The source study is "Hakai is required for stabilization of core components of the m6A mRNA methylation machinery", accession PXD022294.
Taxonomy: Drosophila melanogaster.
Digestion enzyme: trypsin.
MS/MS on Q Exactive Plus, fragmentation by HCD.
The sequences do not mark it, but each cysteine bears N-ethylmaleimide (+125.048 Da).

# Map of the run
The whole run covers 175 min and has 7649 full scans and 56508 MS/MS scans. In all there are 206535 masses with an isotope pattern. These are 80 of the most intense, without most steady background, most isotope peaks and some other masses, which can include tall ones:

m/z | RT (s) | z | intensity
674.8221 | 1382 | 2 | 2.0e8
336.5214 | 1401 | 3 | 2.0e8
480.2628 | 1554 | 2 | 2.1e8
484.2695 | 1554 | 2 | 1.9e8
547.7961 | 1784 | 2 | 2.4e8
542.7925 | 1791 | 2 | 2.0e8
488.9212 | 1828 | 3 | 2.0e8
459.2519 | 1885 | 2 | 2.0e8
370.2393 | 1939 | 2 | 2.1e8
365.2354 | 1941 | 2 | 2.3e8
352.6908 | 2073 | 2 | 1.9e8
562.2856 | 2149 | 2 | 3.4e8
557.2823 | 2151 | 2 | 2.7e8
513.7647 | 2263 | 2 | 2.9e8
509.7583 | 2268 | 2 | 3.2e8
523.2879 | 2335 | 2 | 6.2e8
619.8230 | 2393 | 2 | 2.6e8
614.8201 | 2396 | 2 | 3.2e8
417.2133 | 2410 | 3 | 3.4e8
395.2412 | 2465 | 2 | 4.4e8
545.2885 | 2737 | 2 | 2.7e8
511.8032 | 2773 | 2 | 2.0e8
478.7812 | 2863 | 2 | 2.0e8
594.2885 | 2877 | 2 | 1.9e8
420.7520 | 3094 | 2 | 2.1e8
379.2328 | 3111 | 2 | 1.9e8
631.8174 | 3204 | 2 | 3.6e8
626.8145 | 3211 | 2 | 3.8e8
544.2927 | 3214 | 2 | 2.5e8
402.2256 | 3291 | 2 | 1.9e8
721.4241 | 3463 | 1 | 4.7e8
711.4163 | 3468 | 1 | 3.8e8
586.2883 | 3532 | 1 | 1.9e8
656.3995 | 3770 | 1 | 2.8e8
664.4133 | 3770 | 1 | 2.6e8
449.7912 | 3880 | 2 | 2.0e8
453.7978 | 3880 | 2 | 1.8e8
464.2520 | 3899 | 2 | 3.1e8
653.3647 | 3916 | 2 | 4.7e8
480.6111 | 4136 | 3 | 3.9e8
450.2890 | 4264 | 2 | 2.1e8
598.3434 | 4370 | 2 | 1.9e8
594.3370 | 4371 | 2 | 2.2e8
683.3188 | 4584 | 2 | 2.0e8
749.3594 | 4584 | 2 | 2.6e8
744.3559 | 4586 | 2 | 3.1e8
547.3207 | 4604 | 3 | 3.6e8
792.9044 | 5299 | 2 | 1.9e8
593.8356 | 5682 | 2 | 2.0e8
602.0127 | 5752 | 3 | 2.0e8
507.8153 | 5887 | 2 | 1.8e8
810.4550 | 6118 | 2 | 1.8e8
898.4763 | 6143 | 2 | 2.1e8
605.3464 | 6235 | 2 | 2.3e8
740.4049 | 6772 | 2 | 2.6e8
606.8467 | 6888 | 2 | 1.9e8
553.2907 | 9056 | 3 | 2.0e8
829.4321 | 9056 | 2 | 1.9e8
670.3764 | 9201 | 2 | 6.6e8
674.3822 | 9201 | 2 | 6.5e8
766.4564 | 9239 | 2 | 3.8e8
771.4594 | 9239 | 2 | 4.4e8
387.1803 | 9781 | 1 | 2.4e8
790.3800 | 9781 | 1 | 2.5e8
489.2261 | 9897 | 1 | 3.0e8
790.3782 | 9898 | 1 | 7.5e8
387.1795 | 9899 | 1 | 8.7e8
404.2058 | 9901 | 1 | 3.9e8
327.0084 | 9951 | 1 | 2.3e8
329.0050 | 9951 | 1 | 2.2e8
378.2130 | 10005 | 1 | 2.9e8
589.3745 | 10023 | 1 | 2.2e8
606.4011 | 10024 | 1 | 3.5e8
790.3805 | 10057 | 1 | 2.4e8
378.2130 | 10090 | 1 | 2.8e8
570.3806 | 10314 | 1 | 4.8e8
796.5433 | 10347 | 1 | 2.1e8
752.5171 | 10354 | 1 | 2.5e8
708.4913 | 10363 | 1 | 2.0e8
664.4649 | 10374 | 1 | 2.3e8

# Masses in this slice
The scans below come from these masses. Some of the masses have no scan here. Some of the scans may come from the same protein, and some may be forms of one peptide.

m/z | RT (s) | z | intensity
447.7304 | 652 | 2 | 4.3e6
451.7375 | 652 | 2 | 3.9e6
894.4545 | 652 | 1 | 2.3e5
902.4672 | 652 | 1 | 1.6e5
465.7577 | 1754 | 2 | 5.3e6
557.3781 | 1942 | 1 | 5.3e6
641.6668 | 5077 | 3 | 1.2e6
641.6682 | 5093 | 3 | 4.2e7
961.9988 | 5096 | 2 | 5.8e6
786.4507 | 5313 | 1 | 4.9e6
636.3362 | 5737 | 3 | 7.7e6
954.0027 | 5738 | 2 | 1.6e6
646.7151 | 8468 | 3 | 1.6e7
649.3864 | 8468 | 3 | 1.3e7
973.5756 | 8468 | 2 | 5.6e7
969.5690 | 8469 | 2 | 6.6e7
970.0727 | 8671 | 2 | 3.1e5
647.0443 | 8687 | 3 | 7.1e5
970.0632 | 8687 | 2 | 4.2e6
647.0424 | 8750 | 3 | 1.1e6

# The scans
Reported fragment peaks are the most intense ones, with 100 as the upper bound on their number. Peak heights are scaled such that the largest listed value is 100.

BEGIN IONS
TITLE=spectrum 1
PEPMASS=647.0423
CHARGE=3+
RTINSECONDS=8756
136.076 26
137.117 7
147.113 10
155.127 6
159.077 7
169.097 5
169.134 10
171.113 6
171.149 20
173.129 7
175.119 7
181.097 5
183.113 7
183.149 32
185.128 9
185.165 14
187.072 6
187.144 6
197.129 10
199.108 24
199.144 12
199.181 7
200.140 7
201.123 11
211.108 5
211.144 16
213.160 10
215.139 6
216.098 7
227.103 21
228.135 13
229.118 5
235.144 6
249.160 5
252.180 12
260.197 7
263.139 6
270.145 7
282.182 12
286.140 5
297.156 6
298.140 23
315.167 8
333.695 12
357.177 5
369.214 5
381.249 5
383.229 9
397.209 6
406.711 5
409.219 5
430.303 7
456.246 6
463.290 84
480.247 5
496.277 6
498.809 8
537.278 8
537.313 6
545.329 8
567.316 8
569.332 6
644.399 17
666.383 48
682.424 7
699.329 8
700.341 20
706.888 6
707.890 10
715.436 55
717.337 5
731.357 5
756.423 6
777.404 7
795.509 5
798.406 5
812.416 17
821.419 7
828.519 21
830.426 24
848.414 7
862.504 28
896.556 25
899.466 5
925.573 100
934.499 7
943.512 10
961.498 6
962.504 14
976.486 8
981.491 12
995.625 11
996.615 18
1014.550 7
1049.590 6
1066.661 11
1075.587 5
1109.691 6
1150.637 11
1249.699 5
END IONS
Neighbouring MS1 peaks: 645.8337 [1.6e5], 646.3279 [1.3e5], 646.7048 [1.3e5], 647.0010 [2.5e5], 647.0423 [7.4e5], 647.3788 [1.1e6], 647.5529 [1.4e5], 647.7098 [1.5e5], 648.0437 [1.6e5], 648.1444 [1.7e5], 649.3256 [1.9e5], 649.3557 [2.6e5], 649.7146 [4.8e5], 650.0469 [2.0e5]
Putative peptide: VVSQ(deam)QSSLLAPIAVDAVLK
Estimated confidence: 0.70
Competing matches: VVSQQ(deam)SSLLAPIAVDAVLK [0.25]
From: T-complex protein 1 subunit delta (CCT4, Q9VK69)
Annotation (first sequence): 147.113 is y1; 171.149 is a2; 199.144 is b2; 260.197 is y2; 282.182 is int LAP; 286.140 is int AVD; 357.177 is int AVDA; 381.249 is int PIAV; 397.209 is b4-H2O; 430.303 is y4; 463.290 is y9++; 496.277 is int PIAVD; 498.809 is y10++; 545.329 is y5; 567.316 is int PIAVDA; 644.399 is y6; 699.329 is b7-H2O; 715.436 is y7; 717.337 is b7; 812.416 is b8-H2O; 828.519 is y8; 830.426 is b8; 925.573 is y9; 943.512 is b9; 996.615 is y10; 1014.550 is b10; 1109.691 is y11

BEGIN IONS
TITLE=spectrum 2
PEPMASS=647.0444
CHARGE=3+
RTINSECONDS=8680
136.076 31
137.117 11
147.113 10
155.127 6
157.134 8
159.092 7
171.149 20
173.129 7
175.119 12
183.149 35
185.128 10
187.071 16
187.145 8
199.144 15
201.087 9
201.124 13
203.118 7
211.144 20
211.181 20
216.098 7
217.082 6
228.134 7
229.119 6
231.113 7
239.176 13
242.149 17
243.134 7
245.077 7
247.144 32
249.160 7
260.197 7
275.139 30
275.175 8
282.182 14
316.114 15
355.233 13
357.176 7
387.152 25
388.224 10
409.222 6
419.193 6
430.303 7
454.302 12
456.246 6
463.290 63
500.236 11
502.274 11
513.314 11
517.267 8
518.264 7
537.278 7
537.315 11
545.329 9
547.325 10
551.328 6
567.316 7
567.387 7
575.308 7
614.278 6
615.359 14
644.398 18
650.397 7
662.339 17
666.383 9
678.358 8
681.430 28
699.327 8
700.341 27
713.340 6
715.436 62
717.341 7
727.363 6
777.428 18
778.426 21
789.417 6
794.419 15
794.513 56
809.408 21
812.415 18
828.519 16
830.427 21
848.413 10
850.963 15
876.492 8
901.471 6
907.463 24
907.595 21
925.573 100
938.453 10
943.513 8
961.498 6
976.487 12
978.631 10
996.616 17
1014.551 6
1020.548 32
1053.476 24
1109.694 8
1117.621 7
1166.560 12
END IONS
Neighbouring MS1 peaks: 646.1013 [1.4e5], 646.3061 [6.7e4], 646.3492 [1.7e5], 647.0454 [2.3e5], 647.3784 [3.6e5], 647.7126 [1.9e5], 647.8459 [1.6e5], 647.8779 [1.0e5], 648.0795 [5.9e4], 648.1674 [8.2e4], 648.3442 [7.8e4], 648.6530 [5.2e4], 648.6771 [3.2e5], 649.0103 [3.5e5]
Putative peptide: VVSQQ(deam)SSLLAPIAVDAVLK
Estimated confidence: 0.55
Competing matches: VVSQ(deam)QSSLLAPIAVDAVLK [0.40]
From: T-complex protein 1 subunit delta (CCT4, Q9VK69)
Annotation (first sequence): 147.113 is y1; 171.149 is a2; 199.144 is b2; 260.197 is y2; 282.182 is int LAP; 357.176 is int AVDA; 430.303 is y4; 463.290 is y9++; 545.329 is y5; 567.316 is int PIAVDA; 644.398 is y6; 699.327 is b7-H2O; 715.436 is y7; 717.341 is b7; 812.415 is b8-H2O; 828.519 is y8; 830.427 is b8; 925.573 is y9; 943.513 is b9; 996.616 is y10; 1014.551 is b10; 1109.694 is y11

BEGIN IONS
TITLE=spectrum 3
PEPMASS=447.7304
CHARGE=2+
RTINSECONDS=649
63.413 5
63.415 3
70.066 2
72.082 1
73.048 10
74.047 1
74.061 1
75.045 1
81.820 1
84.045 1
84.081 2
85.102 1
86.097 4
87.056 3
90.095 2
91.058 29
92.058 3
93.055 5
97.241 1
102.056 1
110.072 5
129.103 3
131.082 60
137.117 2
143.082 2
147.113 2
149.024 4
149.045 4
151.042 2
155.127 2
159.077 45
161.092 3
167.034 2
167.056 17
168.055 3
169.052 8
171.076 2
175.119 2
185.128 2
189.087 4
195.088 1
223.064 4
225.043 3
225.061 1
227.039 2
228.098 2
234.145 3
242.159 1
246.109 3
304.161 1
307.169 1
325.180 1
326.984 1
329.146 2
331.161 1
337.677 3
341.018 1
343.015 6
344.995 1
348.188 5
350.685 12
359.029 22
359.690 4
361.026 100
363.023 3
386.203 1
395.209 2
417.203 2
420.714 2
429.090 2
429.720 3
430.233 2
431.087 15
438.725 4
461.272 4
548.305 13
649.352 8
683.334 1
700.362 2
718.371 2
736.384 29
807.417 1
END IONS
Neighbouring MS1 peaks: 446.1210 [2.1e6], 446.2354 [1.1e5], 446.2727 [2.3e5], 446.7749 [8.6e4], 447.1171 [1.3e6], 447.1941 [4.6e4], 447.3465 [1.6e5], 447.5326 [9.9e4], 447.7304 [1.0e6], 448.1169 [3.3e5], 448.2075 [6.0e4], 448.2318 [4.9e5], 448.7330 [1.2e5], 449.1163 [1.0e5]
Putative peptide: SASTSLNSK
Estimated confidence: 0.99
From: T-complex protein 1 subunit delta (CCT4, Q9VK69)
Annotation: 74.061 is immonium T; 84.081 is immonium K-NH3; 86.097 is immonium L/I; 87.056 is immonium N; 129.103 is y1-H2O; 131.082 is a2; 147.113 is y1; 159.077 is b2; 228.098 is b3-H2O; 234.145 is y2; 246.109 is b3; 325.180 is y6++; 329.146 is b4-H2O; 331.161 is y3-NH3; 348.188 is y3; 359.690 is y7-H2O++; 395.209 is y8-H2O++; 438.725 is parent-H2O++; 461.272 is y4; 548.305 is y5; 649.352 is y6; 718.371 is y7-H2O; 736.384 is y7; 807.417 is y8

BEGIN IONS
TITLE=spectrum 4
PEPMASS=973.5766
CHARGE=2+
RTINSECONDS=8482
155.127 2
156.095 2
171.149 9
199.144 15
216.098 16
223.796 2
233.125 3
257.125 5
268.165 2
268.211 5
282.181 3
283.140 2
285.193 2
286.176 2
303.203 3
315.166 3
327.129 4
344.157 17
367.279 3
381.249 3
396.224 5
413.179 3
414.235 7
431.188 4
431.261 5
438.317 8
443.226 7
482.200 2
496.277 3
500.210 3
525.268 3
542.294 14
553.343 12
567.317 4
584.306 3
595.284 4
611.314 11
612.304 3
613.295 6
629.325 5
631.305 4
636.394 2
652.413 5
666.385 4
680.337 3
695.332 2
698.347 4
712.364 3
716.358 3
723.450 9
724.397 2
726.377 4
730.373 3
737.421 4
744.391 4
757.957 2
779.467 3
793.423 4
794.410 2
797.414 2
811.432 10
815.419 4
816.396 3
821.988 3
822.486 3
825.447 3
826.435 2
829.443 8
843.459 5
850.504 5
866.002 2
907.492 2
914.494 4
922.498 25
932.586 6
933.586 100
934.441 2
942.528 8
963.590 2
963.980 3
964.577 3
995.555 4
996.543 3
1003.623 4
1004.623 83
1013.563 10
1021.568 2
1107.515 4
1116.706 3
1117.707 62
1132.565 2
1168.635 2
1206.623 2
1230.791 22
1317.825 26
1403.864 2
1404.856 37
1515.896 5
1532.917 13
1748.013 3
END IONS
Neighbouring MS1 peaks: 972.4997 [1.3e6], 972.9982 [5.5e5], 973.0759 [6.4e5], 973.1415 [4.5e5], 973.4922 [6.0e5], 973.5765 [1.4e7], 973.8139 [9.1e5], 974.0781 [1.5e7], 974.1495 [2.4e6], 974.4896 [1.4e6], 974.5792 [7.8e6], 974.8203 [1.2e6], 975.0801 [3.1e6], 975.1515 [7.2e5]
Putative peptide: VVSQQSSLLAPIAVDAVLK(+8)
Estimated confidence: 0.99
From: T-complex protein 1 subunit delta (CCT4, Q9VK69)
Annotation: 155.127 is y1; 171.149 is a2; 199.144 is b2; 216.098 is int SQ; 257.125 is int QQ; 268.165 is b3-H2O; 268.211 is y2; 282.181 is int LAP; 286.176 is b3; 315.166 is int VSQ; 344.157 is int SQQ; 367.279 is y3; 381.249 is int PIAV; 396.224 is b4-H2O; 414.235 is b4; 431.188 is int SQQS; 438.317 is y4; 443.226 is int VSQQ; 496.277 is int PIAVD; 525.268 is b5-NH3; 542.294 is b5; 553.343 is y5; 567.317 is int PIAVDA; 611.314 is b6-H2O; 612.304 is b6-NH3; 629.325 is b6; 652.413 is y6; 698.347 is b7-H2O; 716.358 is b7; 723.450 is y7; 757.957 is y15-H2O++; 811.432 is b8-H2O; 821.988 is y16-H2O++; 822.486 is y16-H2O++ iso1; 829.443 is b8; 933.586 is y9; 942.528 is b9; 964.577 is parent-H2O++; 995.555 is b10-H2O; 996.543 is b10-NH3; 1004.623 is y10; 1013.563 is b10; 1117.707 is y11; 1230.791 is y12; 1317.825 is y13; 1404.856 is y14; 1515.896 is y15-NH3; 1532.917 is y15; 1748.013 is y17

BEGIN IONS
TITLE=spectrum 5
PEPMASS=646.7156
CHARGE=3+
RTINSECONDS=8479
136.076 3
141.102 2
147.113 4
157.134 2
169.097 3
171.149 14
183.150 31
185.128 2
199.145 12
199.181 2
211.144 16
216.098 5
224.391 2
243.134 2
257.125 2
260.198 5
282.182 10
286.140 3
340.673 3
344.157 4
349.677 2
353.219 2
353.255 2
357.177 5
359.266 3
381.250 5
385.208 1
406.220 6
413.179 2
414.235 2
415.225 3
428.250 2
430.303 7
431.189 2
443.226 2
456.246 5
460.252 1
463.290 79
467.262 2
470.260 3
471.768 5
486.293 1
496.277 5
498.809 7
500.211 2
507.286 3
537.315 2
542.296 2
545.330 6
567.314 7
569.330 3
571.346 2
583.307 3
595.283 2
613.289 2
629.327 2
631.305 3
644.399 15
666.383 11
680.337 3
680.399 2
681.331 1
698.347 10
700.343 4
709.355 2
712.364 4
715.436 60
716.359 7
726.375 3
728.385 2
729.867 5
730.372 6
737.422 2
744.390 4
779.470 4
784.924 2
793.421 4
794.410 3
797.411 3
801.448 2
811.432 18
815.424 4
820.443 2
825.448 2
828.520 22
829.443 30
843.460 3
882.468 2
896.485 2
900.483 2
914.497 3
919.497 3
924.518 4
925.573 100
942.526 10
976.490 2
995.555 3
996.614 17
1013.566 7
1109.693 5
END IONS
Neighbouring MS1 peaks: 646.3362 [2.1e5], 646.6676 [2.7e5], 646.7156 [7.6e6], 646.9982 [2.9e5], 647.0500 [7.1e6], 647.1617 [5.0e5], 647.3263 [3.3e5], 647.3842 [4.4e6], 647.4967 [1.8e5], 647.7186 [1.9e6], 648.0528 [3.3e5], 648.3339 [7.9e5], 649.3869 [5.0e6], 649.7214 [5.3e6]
Relative to scan 4, the neutral mass is about 8.01 Da lighter. Shared peaks include scan 4's b2, b4, b5, b6, b7, b8, b9 and b10. Shifted by that mass: that scan's y1 to 147.113, y2 to 260.198, y3 to 359.266, y4 to 430.303, y5 to 545.330.
Putative peptide: VVSQQSSLLAPIAVDAVLK
Estimated confidence: 0.99
From: T-complex protein 1 subunit delta (CCT4, Q9VK69)
Annotation: 141.102 is int AP-CO; 147.113 is y1; 157.134 is int LA-CO; 169.097 is int AP; 171.149 is a2; 183.150 is int PI-CO; 185.128 is int LA; 199.145 is b2; 211.144 is int PI; 216.098 is int SQ; 257.125 is int QQ; 260.198 is y2; 282.182 is int LAP; 286.140 is int AVD; 344.157 is int SQQ; 353.219 is int APIA; 357.177 is int AVDA; 359.266 is y3; 381.250 is int PIAV; 385.208 is int VDAV; 414.235 is b4; 430.303 is y4; 431.189 is int SQQS; 443.226 is int VSQQ; 463.290 is y9++; 496.277 is int PIAVD; 498.809 is y10++; 542.296 is b5; 545.330 is y5; 567.314 is int PIAVDA; 629.327 is b6; 644.399 is y6; 698.347 is b7-H2O; 715.436 is y7; 716.359 is b7; 801.448 is a8; 811.432 is b8-H2O; 828.520 is y8; 829.443 is b8; 924.518 is b9-H2O; 925.573 is y9; 942.526 is b9; 995.555 is b10-H2O; 996.614 is y10; 1013.566 is b10; 1109.693 is y11

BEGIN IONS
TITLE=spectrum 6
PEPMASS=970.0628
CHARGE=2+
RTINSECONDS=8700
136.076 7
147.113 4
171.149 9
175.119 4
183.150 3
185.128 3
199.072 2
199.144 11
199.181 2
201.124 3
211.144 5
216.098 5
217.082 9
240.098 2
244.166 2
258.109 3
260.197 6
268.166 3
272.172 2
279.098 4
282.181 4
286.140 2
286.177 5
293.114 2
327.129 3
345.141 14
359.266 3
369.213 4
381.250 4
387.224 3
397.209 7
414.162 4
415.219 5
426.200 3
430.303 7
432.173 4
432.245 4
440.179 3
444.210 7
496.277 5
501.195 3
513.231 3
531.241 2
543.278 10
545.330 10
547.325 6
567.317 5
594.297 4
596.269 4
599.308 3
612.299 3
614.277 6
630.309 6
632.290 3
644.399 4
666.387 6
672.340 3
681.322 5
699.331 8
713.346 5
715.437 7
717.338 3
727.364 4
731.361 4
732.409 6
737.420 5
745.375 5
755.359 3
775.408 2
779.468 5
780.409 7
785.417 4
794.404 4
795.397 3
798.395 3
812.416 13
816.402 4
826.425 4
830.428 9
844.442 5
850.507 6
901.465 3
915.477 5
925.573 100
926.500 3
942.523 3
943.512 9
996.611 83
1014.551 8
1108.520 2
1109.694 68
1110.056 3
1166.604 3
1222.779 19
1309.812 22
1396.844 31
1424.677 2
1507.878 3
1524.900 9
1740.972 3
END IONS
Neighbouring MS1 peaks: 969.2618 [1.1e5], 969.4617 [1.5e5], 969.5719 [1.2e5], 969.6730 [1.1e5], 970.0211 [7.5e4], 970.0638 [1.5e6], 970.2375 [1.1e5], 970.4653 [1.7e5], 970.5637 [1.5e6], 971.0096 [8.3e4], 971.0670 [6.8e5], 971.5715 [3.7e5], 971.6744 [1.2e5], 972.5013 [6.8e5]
Relative to scan 5, the neutral mass is about 0.99 Da heavier. Shared peaks include scan 5's y3, y4, y5, y6, y7, y9, y10 and y11. Shifted by that mass: scan 5's b4 to 415.219, b5 to 543.278, b6 to 630.309, b7 to 717.338, b8 to 830.428.
Putative peptide: VVSQ(deam)QSSLLAPIAVDAVLK
Estimated confidence: 0.99
From: T-complex protein 1 subunit delta (CCT4, Q9VK69)
Annotation: 147.113 is y1; 171.149 is a2; 183.150 is int PI-CO; 185.128 is int LA; 199.072 is int SQ(deam)-H2O; 199.144 is b2; 201.124 is int SL; 211.144 is int PI; 216.098 is int QS; 217.082 is int SQ(deam); 258.109 is int Q(deam)Q; 260.197 is y2; 268.166 is b3-H2O; 282.181 is int LAP; 286.140 is int AVD; 286.177 is b3; 327.129 is int SQ(deam)Q-H2O; 345.141 is int SQ(deam)Q; 359.266 is y3; 381.250 is int PIAV; 387.224 is a4; 397.209 is b4-H2O; 415.219 is b4; 430.303 is y4; 432.173 is int SQ(deam)QS; 444.210 is int VSQ(deam)Q; 496.277 is int PIAVD; 543.278 is b5; 545.330 is y5; 567.317 is int PIAVDA; 612.299 is b6-H2O; 630.309 is b6; 644.399 is y6; 699.331 is b7-H2O; 715.437 is y7; 717.338 is b7; 812.416 is b8-H2O; 830.428 is b8; 925.573 is y9; 943.512 is b9; 996.611 is y10; 1014.551 is b10; 1109.694 is y11; 1222.779 is y12; 1309.812 is y13; 1396.844 is y14; 1507.878 is y15-NH3; 1524.900 is y15; 1740.972 is y17

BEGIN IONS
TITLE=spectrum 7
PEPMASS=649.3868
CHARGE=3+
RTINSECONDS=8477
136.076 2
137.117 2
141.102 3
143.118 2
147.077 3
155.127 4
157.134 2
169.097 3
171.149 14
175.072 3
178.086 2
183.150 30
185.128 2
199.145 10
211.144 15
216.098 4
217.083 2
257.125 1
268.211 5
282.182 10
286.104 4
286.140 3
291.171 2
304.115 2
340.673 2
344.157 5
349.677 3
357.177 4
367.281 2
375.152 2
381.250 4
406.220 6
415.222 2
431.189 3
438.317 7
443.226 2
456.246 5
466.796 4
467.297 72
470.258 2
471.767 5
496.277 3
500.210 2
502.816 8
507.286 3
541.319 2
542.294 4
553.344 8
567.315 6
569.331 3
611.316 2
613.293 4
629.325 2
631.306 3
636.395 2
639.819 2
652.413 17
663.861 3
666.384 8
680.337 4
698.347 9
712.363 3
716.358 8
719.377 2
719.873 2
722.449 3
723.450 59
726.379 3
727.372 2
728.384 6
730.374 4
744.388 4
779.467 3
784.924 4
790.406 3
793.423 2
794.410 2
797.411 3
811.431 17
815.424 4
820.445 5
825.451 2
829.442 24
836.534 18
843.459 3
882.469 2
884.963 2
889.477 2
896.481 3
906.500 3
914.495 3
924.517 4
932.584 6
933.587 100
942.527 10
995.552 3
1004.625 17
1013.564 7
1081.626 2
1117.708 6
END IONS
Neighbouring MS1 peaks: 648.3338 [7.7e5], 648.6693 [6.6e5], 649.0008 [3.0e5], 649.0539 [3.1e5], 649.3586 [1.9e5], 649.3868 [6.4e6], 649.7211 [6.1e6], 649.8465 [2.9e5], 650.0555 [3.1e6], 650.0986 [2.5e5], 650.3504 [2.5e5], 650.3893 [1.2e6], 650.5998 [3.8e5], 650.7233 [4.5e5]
The same neutral mass as scan 4, at another charge and at about the same time. Shared peaks include scan 4's y3, y4, y5, y6, y7, y9, y10 and y11.
Putative peptide: VVSQQSSLLAPIAVDAVLK(+8)
Estimated confidence: 0.99
From: T-complex protein 1 subunit delta (CCT4, Q9VK69)
Annotation: 137.117 is y1-H2O; 141.102 is int AP-CO; 147.077 is int SS-CO; 155.127 is y1; 157.134 is int LA-CO; 169.097 is int AP; 171.149 is a2; 175.072 is int SS; 183.150 is int PI-CO; 185.128 is int LA; 199.145 is b2; 211.144 is int PI; 216.098 is int SQ; 257.125 is int QQ; 268.211 is y2; 282.182 is int LAP; 286.140 is int AVD; 344.157 is int SQQ; 357.177 is int AVDA; 367.281 is y3; 381.250 is int PIAV; 431.189 is int SQQS; 438.317 is y4; 443.226 is int VSQQ; 467.297 is y9++; 496.277 is int PIAVD; 502.816 is y10++; 542.294 is b5; 553.344 is y5; 567.315 is int PIAVDA; 611.316 is b6-H2O; 629.325 is b6; 652.413 is y6; 698.347 is b7-H2O; 716.358 is b7; 723.450 is y7; 811.431 is b8-H2O; 829.442 is b8; 836.534 is y8; 924.517 is b9-H2O; 933.587 is y9; 942.527 is b9; 995.552 is b10-H2O; 1004.625 is y10; 1013.564 is b10; 1117.708 is y11

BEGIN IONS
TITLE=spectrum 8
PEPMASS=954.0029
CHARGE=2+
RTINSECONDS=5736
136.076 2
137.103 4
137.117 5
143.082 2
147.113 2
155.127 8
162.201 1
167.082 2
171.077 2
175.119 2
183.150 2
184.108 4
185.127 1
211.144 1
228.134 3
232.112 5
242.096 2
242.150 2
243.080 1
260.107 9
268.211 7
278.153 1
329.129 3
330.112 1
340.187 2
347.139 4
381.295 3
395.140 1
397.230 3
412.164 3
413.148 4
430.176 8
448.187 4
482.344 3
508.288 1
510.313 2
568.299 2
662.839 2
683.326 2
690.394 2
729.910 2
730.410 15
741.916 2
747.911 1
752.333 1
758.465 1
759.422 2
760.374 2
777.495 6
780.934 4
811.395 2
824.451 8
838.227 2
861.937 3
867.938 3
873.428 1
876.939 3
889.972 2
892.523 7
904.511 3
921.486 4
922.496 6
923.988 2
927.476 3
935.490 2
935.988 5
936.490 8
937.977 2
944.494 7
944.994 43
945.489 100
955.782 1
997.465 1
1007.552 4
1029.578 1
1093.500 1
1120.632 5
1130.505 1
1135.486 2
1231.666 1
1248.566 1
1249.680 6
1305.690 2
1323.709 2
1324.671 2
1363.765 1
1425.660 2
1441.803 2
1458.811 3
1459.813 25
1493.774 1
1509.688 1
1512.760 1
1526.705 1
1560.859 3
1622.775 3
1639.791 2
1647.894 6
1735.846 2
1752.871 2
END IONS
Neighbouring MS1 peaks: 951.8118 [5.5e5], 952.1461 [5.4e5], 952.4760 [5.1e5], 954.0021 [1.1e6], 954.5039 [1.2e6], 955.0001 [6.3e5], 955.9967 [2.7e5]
Putative peptide: QMSTPIELDDR(+10)ETLIK(+8)
Estimated confidence: 0.99
From: T-complex protein 1 subunit delta (CCT4, Q9VK69)
Annotation: 137.117 is y1-H2O; 155.127 is y1; 183.150 is int PI-CO; 211.144 is int PI; 232.112 is a2; 242.096 is b2-H2O; 243.080 is b2-NH3; 260.107 is b2; 268.211 is y2; 329.129 is b3-H2O; 330.112 is b3-NH3; 340.187 is int PIE; 347.139 is b3; 381.295 is y3; 430.176 is b4-H2O; 448.187 is b4; 482.344 is y4; 568.299 is int PIELD; 683.326 is int PIELDD; 730.410 is y12++; 777.495 is y6; 780.934 is y13++; 811.395 is b14-H2O++; 824.451 is y14++; 867.938 is b15-H2O++; 876.939 is b15++; 889.972 is y15++; 892.523 is y7; 944.994 is parent-H2O++; 945.489 is parent-NH3++; 997.465 is b9-H2O; 1007.552 is y8; 1120.632 is y9; 1130.505 is b10; 1231.666 is y10-H2O; 1249.680 is y10; 1425.660 is b12; 1441.803 is y12-H2O; 1459.813 is y12; 1509.688 is b13-NH3; 1526.705 is b13; 1560.859 is y13; 1622.775 is b14-NH3; 1639.791 is b14; 1647.894 is y14; 1735.846 is b15-NH3; 1752.871 is b15

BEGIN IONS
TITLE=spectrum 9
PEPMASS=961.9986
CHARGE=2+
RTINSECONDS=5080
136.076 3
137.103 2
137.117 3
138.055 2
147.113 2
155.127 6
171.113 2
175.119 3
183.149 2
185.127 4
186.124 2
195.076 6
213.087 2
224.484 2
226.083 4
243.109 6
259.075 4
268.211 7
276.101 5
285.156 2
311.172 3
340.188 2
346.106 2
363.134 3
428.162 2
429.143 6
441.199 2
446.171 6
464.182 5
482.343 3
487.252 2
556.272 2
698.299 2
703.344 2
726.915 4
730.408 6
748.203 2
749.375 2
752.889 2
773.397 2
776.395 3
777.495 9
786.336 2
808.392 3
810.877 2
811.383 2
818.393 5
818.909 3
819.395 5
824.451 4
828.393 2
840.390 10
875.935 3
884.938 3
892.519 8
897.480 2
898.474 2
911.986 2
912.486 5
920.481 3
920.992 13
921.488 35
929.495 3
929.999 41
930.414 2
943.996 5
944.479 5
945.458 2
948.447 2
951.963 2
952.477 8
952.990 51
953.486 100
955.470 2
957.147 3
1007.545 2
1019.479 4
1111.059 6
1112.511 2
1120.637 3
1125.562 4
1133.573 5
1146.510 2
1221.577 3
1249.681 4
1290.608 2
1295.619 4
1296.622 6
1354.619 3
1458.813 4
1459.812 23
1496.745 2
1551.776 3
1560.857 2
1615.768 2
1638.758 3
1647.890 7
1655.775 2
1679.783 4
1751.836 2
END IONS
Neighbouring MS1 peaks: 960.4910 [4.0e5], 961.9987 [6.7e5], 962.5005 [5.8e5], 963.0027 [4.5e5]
Against scan 8, the neutral mass is about 15.99 Da heavier. The peaks in common include scan 8's y8, y9, y10, y12, y12++, y13, y14 and y14++. Moved by the same mass: that scan's b2 to 276.101, b3 to 363.134, b4 to 464.182, b10 to 1146.510, b14 to 1655.775.
Putative peptide: QM(ox)STPIELDDR(+10)ETLIK(+8)
Estimated confidence: 0.99
From: T-complex protein 1 subunit delta (CCT4, Q9VK69)
Annotation: 137.117 is y1-H2O; 155.127 is y1; 259.075 is b2-NH3; 268.211 is y2; 276.101 is b2; 340.188 is int PIE; 346.106 is b3-NH3; 363.134 is b3; 446.171 is b4-H2O; 464.182 is b4; 482.343 is y4; 730.408 is y12++; 777.495 is y6; 786.336 is b7-NH3; 819.395 is b14-H2O++; 824.451 is y14++; 828.393 is b14++; 875.935 is b15-H2O++; 884.938 is b15++; 892.519 is y7; 929.999 is parent-CH4SO++; 952.990 is parent-H2O++; 953.486 is parent-NH3++; 1007.545 is y8; 1120.637 is y9; 1146.510 is b10; 1249.681 is y10; 1459.812 is y12; 1560.857 is y13; 1638.758 is b14-NH3; 1647.890 is y14; 1655.775 is b14; 1751.836 is b15-NH3

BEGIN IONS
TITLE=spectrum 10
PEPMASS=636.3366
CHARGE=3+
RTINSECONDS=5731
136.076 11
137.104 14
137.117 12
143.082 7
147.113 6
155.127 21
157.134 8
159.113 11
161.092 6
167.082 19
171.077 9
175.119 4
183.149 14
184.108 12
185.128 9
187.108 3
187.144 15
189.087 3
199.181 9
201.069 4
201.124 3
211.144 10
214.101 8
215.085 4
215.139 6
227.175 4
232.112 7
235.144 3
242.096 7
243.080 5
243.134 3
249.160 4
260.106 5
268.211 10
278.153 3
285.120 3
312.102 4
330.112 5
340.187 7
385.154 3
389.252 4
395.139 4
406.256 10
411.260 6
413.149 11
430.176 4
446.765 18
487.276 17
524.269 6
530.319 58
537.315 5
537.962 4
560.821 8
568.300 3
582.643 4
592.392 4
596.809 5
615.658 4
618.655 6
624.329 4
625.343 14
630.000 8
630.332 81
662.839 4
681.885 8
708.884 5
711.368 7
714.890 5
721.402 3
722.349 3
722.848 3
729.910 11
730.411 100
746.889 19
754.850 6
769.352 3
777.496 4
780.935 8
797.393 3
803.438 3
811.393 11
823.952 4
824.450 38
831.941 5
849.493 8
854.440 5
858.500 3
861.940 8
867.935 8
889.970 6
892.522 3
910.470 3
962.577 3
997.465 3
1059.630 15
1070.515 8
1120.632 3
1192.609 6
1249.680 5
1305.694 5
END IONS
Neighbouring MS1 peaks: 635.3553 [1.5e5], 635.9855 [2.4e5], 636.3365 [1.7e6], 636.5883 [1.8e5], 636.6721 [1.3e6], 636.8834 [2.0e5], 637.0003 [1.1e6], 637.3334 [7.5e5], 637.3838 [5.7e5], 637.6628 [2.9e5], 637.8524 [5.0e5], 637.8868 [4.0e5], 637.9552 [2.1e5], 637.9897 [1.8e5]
Same neutral mass as scan 8, in a different charge state and at about the same time. Recurring here: that scan's y6, y7, y9, y10, y12++, y13++, y14++ and y15++.
Putative peptide: QMSTPIELDDR(+10)ETLIK(+8)
Estimated confidence: 0.99
From: T-complex protein 1 subunit delta (CCT4, Q9VK69)
Annotation: 137.117 is y1-H2O; 155.127 is y1; 161.092 is int ST-CO; 171.077 is int ST-H2O; 183.149 is int PI-CO; 187.144 is int TL-CO; 189.087 is int ST; 199.181 is int LI-CO; 211.144 is int PI; 215.139 is int TL; 227.175 is int LI; 232.112 is a2; 242.096 is b2-H2O; 243.080 is b2-NH3; 243.134 is int IE; 260.106 is b2; 268.211 is y2; 330.112 is b3-NH3; 340.187 is int PIE; 389.252 is y6++; 430.176 is b4-H2O; 446.765 is y7++; 560.821 is y9++; 568.300 is int PIELD; 625.343 is y10++; 630.332 is parent-H2O+++; 681.885 is y11++; 721.402 is y12-H2O++; 730.411 is y12++; 754.850 is b13-H2O++; 769.352 is b7-H2O; 777.496 is y6; 780.935 is y13++; 811.393 is b14-H2O++; 824.450 is y14++; 867.935 is b15-H2O++; 889.970 is y15++; 892.522 is y7; 997.465 is b9-H2O; 1120.632 is y9; 1249.680 is y10

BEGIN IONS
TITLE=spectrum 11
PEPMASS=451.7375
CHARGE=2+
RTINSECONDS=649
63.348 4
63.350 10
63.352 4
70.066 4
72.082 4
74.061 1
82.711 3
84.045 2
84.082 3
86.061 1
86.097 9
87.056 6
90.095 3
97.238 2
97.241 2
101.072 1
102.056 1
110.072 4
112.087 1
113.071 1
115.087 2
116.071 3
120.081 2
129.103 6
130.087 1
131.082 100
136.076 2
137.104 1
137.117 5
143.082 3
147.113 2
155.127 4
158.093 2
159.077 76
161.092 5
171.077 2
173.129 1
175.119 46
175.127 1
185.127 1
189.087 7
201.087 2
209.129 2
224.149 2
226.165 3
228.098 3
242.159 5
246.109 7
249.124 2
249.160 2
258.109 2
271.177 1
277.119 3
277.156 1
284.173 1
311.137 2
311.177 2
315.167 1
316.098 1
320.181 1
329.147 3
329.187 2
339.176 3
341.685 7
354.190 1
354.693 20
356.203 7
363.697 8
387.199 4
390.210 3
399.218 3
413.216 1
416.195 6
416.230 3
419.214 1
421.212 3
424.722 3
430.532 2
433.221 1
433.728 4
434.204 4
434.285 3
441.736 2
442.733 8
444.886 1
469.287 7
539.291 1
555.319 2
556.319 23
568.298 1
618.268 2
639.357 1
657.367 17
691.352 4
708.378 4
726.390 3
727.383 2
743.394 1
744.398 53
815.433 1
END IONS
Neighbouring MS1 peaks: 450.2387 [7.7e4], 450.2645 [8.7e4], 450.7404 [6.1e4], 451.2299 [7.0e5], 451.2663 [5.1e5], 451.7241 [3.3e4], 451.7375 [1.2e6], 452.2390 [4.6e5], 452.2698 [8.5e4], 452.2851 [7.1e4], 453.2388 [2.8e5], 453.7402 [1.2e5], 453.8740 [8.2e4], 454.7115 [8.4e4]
Relative to scan 3, the neutral mass is about 8.01 Da heavier. Recurring here: scan 3's b2 and b3. Shifted by that mass: scan 3's y1 to 155.127, y2 to 242.159, y3 to 356.203, y4 to 469.287, y5 to 556.319.
Putative peptide: SASTSLNSK(+8)
Estimated confidence: 0.99
From: T-complex protein 1 subunit delta (CCT4, Q9VK69)
Annotation: 74.061 is immonium T; 86.097 is immonium L/I; 87.056 is immonium N; 131.082 is a2; 137.117 is y1-H2O; 155.127 is y1; 159.077 is b2; 161.092 is int ST-CO; 171.077 is int ST-H2O; 189.087 is int ST; 224.149 is y2-H2O; 228.098 is b3-H2O; 242.159 is y2; 246.109 is b3; 315.167 is int SLN; 320.181 is y6-H2O++; 329.147 is b4-H2O; 329.187 is y6++; 339.176 is y3-NH3; 356.203 is y3; 363.697 is y7-H2O++; 399.218 is y8-H2O++; 442.733 is parent-H2O++; 469.287 is y4; 539.291 is y5-NH3; 556.319 is y5; 639.357 is y6-H2O; 657.367 is y6; 726.390 is y7-H2O; 744.398 is y7; 815.433 is y8

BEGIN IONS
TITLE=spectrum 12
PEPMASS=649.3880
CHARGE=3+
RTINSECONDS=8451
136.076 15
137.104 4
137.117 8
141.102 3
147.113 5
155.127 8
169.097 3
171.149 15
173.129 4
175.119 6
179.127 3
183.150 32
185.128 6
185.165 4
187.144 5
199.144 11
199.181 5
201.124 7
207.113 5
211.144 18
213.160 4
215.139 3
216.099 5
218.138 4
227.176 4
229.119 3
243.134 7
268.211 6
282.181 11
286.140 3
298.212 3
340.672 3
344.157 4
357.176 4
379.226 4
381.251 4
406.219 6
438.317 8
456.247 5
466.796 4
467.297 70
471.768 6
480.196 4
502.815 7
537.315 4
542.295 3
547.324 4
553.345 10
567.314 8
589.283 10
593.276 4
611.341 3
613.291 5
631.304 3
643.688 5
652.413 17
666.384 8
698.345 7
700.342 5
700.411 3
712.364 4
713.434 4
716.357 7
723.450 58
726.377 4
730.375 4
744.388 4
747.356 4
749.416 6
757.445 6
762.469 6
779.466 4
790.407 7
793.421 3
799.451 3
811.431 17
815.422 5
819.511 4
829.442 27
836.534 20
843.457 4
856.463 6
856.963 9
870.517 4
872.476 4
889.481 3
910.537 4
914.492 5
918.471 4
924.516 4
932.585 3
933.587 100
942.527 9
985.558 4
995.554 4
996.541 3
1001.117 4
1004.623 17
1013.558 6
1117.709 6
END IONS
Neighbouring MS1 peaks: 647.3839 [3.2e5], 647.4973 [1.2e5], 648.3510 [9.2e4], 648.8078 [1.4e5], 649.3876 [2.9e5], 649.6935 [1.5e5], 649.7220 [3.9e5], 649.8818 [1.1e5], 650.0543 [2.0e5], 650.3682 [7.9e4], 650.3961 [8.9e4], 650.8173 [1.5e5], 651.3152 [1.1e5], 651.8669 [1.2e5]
Same neutral mass as scan 4, at another charge. The peaks in common include scan 4's y2, y4, y5, y6, y7, y9, y10 and y11.
Putative peptide: VVSQQSSLLAPIAVDAVLK(+8)
Estimated confidence: 0.99
From: T-complex protein 1 subunit delta (CCT4, Q9VK69)
Annotation: 137.117 is y1-H2O; 141.102 is int AP-CO; 155.127 is y1; 169.097 is int AP; 171.149 is a2; 173.129 is int SL-CO; 183.150 is int PI-CO; 185.128 is int LA; 185.165 is int VL-CO; 199.144 is b2; 199.181 is int LL-CO; 201.124 is int SL; 211.144 is int PI; 213.160 is int VL; 216.099 is int SQ; 227.176 is int LL; 268.211 is y2; 282.181 is int LAP; 286.140 is int AVD; 298.212 is int LLA; 344.157 is int SQQ; 357.176 is int AVDA; 381.251 is int PIAV; 438.317 is y4; 467.297 is y9++; 502.815 is y10++; 542.295 is b5; 553.345 is y5; 567.314 is int PIAVDA; 652.413 is y6; 698.345 is b7-H2O; 716.357 is b7; 723.450 is y7; 811.431 is b8-H2O; 819.511 is y8-NH3; 829.442 is b8; 836.534 is y8; 924.516 is b9-H2O; 933.587 is y9; 942.527 is b9; 995.554 is b10-H2O; 996.541 is b10-NH3; 1004.623 is y10; 1013.558 is b10; 1117.709 is y11

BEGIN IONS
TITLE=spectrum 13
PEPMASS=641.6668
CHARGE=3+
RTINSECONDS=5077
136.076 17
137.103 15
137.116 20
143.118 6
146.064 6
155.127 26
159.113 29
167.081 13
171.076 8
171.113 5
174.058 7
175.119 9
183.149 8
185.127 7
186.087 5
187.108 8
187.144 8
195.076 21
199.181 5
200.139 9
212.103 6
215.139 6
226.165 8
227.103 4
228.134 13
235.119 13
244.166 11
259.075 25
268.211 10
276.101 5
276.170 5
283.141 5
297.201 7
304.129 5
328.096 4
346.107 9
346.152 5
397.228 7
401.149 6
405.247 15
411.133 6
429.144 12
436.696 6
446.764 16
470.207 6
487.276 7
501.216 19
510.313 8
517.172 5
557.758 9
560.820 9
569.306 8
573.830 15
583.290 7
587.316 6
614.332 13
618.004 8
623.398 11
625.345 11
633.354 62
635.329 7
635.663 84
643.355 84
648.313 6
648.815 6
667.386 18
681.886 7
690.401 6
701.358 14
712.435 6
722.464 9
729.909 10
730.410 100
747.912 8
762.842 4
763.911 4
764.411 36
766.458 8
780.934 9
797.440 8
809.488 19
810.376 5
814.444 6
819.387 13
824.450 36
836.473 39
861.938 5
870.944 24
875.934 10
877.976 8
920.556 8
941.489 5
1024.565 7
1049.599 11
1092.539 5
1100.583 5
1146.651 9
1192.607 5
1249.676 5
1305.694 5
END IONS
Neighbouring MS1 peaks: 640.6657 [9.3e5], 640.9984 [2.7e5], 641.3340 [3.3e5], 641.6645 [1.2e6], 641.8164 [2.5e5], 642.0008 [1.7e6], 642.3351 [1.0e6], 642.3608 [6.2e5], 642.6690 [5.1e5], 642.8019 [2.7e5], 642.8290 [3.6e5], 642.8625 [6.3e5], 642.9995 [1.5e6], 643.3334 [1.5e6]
Same neutral mass as scan 9, in a different charge state and at about the same time. Shared peaks include that scan's b2, y1, y2, y10, y12++ and y14++.
Putative peptide: QM(ox)STPIELDDR(+10)ETLIK(+8)
Estimated confidence: 0.99
From: T-complex protein 1 subunit delta (CCT4, Q9VK69)
Annotation: 137.116 is y1-H2O; 155.127 is y1; 212.103 is b2-CH4SO; 259.075 is b2-NH3; 268.211 is y2; 276.101 is b2; 346.107 is b3-NH3; 446.764 is y7++; 560.820 is y9++; 625.345 is y10++; 635.663 is parent-H2O+++; 681.886 is y11++; 730.410 is y12++; 762.842 is b13-H2O++; 780.934 is y13++; 819.387 is b14-H2O++; 824.450 is y14++; 875.934 is b15-H2O++; 1249.676 is y10

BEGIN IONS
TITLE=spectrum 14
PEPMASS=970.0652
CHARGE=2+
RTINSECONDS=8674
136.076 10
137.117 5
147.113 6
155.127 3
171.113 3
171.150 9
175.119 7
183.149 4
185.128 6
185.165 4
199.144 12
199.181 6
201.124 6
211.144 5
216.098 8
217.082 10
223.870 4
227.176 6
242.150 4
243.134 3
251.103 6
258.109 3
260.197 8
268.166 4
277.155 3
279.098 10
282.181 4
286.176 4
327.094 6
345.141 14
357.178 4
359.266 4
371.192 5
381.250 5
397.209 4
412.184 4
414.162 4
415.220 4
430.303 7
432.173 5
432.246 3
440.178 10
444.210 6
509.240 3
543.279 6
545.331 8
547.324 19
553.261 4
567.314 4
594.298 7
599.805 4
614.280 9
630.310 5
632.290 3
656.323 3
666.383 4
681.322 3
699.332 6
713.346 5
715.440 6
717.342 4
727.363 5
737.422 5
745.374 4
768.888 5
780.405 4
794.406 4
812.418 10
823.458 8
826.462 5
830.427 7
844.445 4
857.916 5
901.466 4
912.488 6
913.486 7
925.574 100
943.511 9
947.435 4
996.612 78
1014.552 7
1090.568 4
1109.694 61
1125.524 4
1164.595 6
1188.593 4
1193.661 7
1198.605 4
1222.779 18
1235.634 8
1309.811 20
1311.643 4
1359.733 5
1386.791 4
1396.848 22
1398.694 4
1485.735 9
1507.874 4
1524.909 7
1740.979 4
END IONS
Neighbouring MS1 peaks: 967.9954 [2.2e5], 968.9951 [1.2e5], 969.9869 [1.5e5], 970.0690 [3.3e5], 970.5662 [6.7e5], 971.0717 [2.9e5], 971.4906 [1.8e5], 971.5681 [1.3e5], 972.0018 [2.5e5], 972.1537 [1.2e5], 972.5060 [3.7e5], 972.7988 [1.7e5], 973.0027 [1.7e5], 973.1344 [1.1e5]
The same precursor as scan 6 and at about the same time. The peaks in common include scan 6's y9, y10, y11, y12, y13, y14, y15 and y17.
Putative peptide: VVSQ(deam)QSSLLAPIAVDAVLK
Estimated confidence: 0.99
From: T-complex protein 1 subunit delta (CCT4, Q9VK69)
Annotation: 147.113 is y1; 171.113 is int AV; 171.150 is a2; 183.149 is int PI-CO; 185.128 is int LA; 199.144 is b2; 199.181 is int LL-CO; 201.124 is int SL; 211.144 is int PI; 216.098 is int QS; 217.082 is int SQ(deam); 227.176 is int LL; 258.109 is int Q(deam)Q; 260.197 is y2; 268.166 is b3-H2O; 282.181 is int LAP; 286.176 is b3; 345.141 is int SQ(deam)Q; 357.178 is int AVDA; 359.266 is y3; 381.250 is int PIAV; 397.209 is b4-H2O; 415.220 is b4; 430.303 is y4; 432.173 is int SQ(deam)QS; 444.210 is int VSQ(deam)Q; 543.279 is b5; 545.331 is y5; 567.314 is int PIAVDA; 630.310 is b6; 699.332 is b7-H2O; 715.440 is y7; 717.342 is b7; 812.418 is b8-H2O; 830.427 is b8; 925.574 is y9; 943.511 is b9; 996.612 is y10; 1014.552 is b10; 1109.694 is y11; 1222.779 is y12; 1309.811 is y13; 1396.848 is y14; 1507.874 is y15-NH3; 1524.909 is y15; 1740.979 is y17

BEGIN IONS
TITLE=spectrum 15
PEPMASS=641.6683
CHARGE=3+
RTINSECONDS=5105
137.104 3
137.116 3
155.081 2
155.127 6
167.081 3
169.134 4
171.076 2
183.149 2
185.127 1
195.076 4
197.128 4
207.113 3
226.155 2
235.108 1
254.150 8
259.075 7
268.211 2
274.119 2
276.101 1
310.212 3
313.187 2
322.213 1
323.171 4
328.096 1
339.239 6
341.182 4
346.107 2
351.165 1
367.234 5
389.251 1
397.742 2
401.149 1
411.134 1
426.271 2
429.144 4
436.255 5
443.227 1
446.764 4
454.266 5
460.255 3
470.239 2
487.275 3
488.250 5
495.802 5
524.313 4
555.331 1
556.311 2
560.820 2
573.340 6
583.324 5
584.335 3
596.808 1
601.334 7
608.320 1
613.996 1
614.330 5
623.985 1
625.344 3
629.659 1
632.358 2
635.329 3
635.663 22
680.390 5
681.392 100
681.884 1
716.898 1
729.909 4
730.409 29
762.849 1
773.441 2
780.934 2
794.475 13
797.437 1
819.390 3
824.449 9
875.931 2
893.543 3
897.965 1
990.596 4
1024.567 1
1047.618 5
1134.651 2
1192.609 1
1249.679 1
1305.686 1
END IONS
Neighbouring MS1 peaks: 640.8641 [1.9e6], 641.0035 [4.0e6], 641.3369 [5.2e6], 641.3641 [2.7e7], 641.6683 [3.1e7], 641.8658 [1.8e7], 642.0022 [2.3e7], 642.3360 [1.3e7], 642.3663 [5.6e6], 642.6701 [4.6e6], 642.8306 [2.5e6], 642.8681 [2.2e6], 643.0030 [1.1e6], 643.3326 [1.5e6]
The same neutral mass as scan 9, in a different charge state and at about the same time. Shared peaks include that scan's b2, y1, y2, y10, y12++ and y14++.
Putative peptide: QM(ox)STPIELDDR(+10)ETLIK(+8)
Estimated confidence: 0.99
From: T-complex protein 1 subunit delta (CCT4, Q9VK69)
Annotation: 137.116 is y1-H2O; 155.127 is y1; 259.075 is b2-NH3; 268.211 is y2; 276.101 is b2; 346.107 is b3-NH3; 389.251 is y6++; 446.764 is y7++; 560.820 is y9++; 625.344 is y10++; 635.663 is parent-H2O+++; 681.884 is y11++; 730.409 is y12++; 762.849 is b13-H2O++; 780.934 is y13++; 819.390 is b14-H2O++; 824.449 is y14++; 875.931 is b15-H2O++; 897.965 is y15++; 1249.679 is y10

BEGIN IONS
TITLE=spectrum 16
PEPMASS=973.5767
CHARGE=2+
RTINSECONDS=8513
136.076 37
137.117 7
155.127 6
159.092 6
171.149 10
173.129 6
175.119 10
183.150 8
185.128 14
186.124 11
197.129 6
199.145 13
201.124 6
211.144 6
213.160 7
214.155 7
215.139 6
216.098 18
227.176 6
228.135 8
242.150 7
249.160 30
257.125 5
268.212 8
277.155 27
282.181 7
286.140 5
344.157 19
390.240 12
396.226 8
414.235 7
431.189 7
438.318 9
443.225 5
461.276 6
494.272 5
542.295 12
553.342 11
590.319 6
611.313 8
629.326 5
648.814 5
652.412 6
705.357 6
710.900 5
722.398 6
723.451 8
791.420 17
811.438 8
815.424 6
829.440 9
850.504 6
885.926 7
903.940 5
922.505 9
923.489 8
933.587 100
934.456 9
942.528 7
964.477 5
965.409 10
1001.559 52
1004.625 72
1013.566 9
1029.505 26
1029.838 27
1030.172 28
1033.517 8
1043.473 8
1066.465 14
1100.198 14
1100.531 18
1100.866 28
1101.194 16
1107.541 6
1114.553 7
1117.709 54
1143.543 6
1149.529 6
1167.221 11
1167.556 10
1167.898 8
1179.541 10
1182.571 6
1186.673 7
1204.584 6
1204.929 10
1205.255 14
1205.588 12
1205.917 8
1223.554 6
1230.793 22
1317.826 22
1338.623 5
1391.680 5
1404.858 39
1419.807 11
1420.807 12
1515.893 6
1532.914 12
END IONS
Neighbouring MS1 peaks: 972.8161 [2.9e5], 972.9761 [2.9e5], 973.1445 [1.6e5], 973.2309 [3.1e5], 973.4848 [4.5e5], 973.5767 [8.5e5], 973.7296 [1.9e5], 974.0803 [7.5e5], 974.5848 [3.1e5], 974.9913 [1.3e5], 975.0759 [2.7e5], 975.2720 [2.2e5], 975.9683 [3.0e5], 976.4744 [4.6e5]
The same precursor as scan 4. Shared peaks include scan 4's y7, y9, y10, y11, y12, y13, y14 and y15.
Putative peptide: VVSQQSSLLAPIAVDAVLK(+8)
Estimated confidence: 0.99
From: T-complex protein 1 subunit delta (CCT4, Q9VK69)
Annotation: 137.117 is y1-H2O; 155.127 is y1; 171.149 is a2; 199.145 is b2; 268.212 is y2; 282.181 is int LAP; 286.140 is int AVD; 344.157 is int SQQ; 396.226 is b4-H2O; 414.235 is b4; 431.189 is int SQQS; 438.318 is y4; 443.225 is int VSQQ; 542.295 is b5; 553.342 is y5; 611.313 is b6-H2O; 629.326 is b6; 652.412 is y6; 723.451 is y7; 811.438 is b8-H2O; 829.440 is b8; 933.587 is y9; 942.528 is b9; 1004.625 is y10; 1013.566 is b10; 1117.709 is y11; 1230.793 is y12; 1317.826 is y13; 1404.858 is y14; 1515.893 is y15-NH3; 1532.914 is y15

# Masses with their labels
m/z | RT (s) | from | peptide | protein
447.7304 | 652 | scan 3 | SASTSLNSK | CCT4
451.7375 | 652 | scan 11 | SASTSLNSK(+8) | CCT4
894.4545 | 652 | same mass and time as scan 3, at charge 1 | SASTSLNSK | CCT4
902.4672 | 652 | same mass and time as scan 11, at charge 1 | SASTSLNSK(+8) | CCT4
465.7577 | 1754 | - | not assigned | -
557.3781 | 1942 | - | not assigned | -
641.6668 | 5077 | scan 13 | QM(ox)STPIELDDR(+10)ETLIK(+8) | CCT4
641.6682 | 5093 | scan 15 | QM(ox)STPIELDDR(+10)ETLIK(+8) | CCT4
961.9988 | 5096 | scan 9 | QM(ox)STPIELDDR(+10)ETLIK(+8) | CCT4
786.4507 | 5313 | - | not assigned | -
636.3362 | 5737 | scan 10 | QMSTPIELDDR(+10)ETLIK(+8) | CCT4
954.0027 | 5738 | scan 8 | QMSTPIELDDR(+10)ETLIK(+8) | CCT4
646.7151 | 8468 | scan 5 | VVSQQSSLLAPIAVDAVLK | CCT4
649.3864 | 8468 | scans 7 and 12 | VVSQQSSLLAPIAVDAVLK(+8) | CCT4
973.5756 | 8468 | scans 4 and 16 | VVSQQSSLLAPIAVDAVLK(+8) | CCT4
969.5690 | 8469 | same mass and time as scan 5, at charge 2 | VVSQQSSLLAPIAVDAVLK | CCT4
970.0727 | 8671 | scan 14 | VVSQ(deam)QSSLLAPIAVDAVLK | CCT4
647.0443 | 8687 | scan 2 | VVSQQ(deam)SSLLAPIAVDAVLK (site uncertain) | CCT4
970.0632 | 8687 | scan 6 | VVSQ(deam)QSSLLAPIAVDAVLK | CCT4
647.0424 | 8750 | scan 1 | VVSQ(deam)QSSLLAPIAVDAVLK (site uncertain) | CCT4

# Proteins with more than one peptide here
- Scans 1, 2, 3, 4, 5, 6, 7, 8, 9, 10, 11, 12, 13, 14, 15 and 16: 3 peptides of T-complex protein 1 subunit delta (CCT4, Q9VK69). These scans cover residues 143-186 of its 533 residues.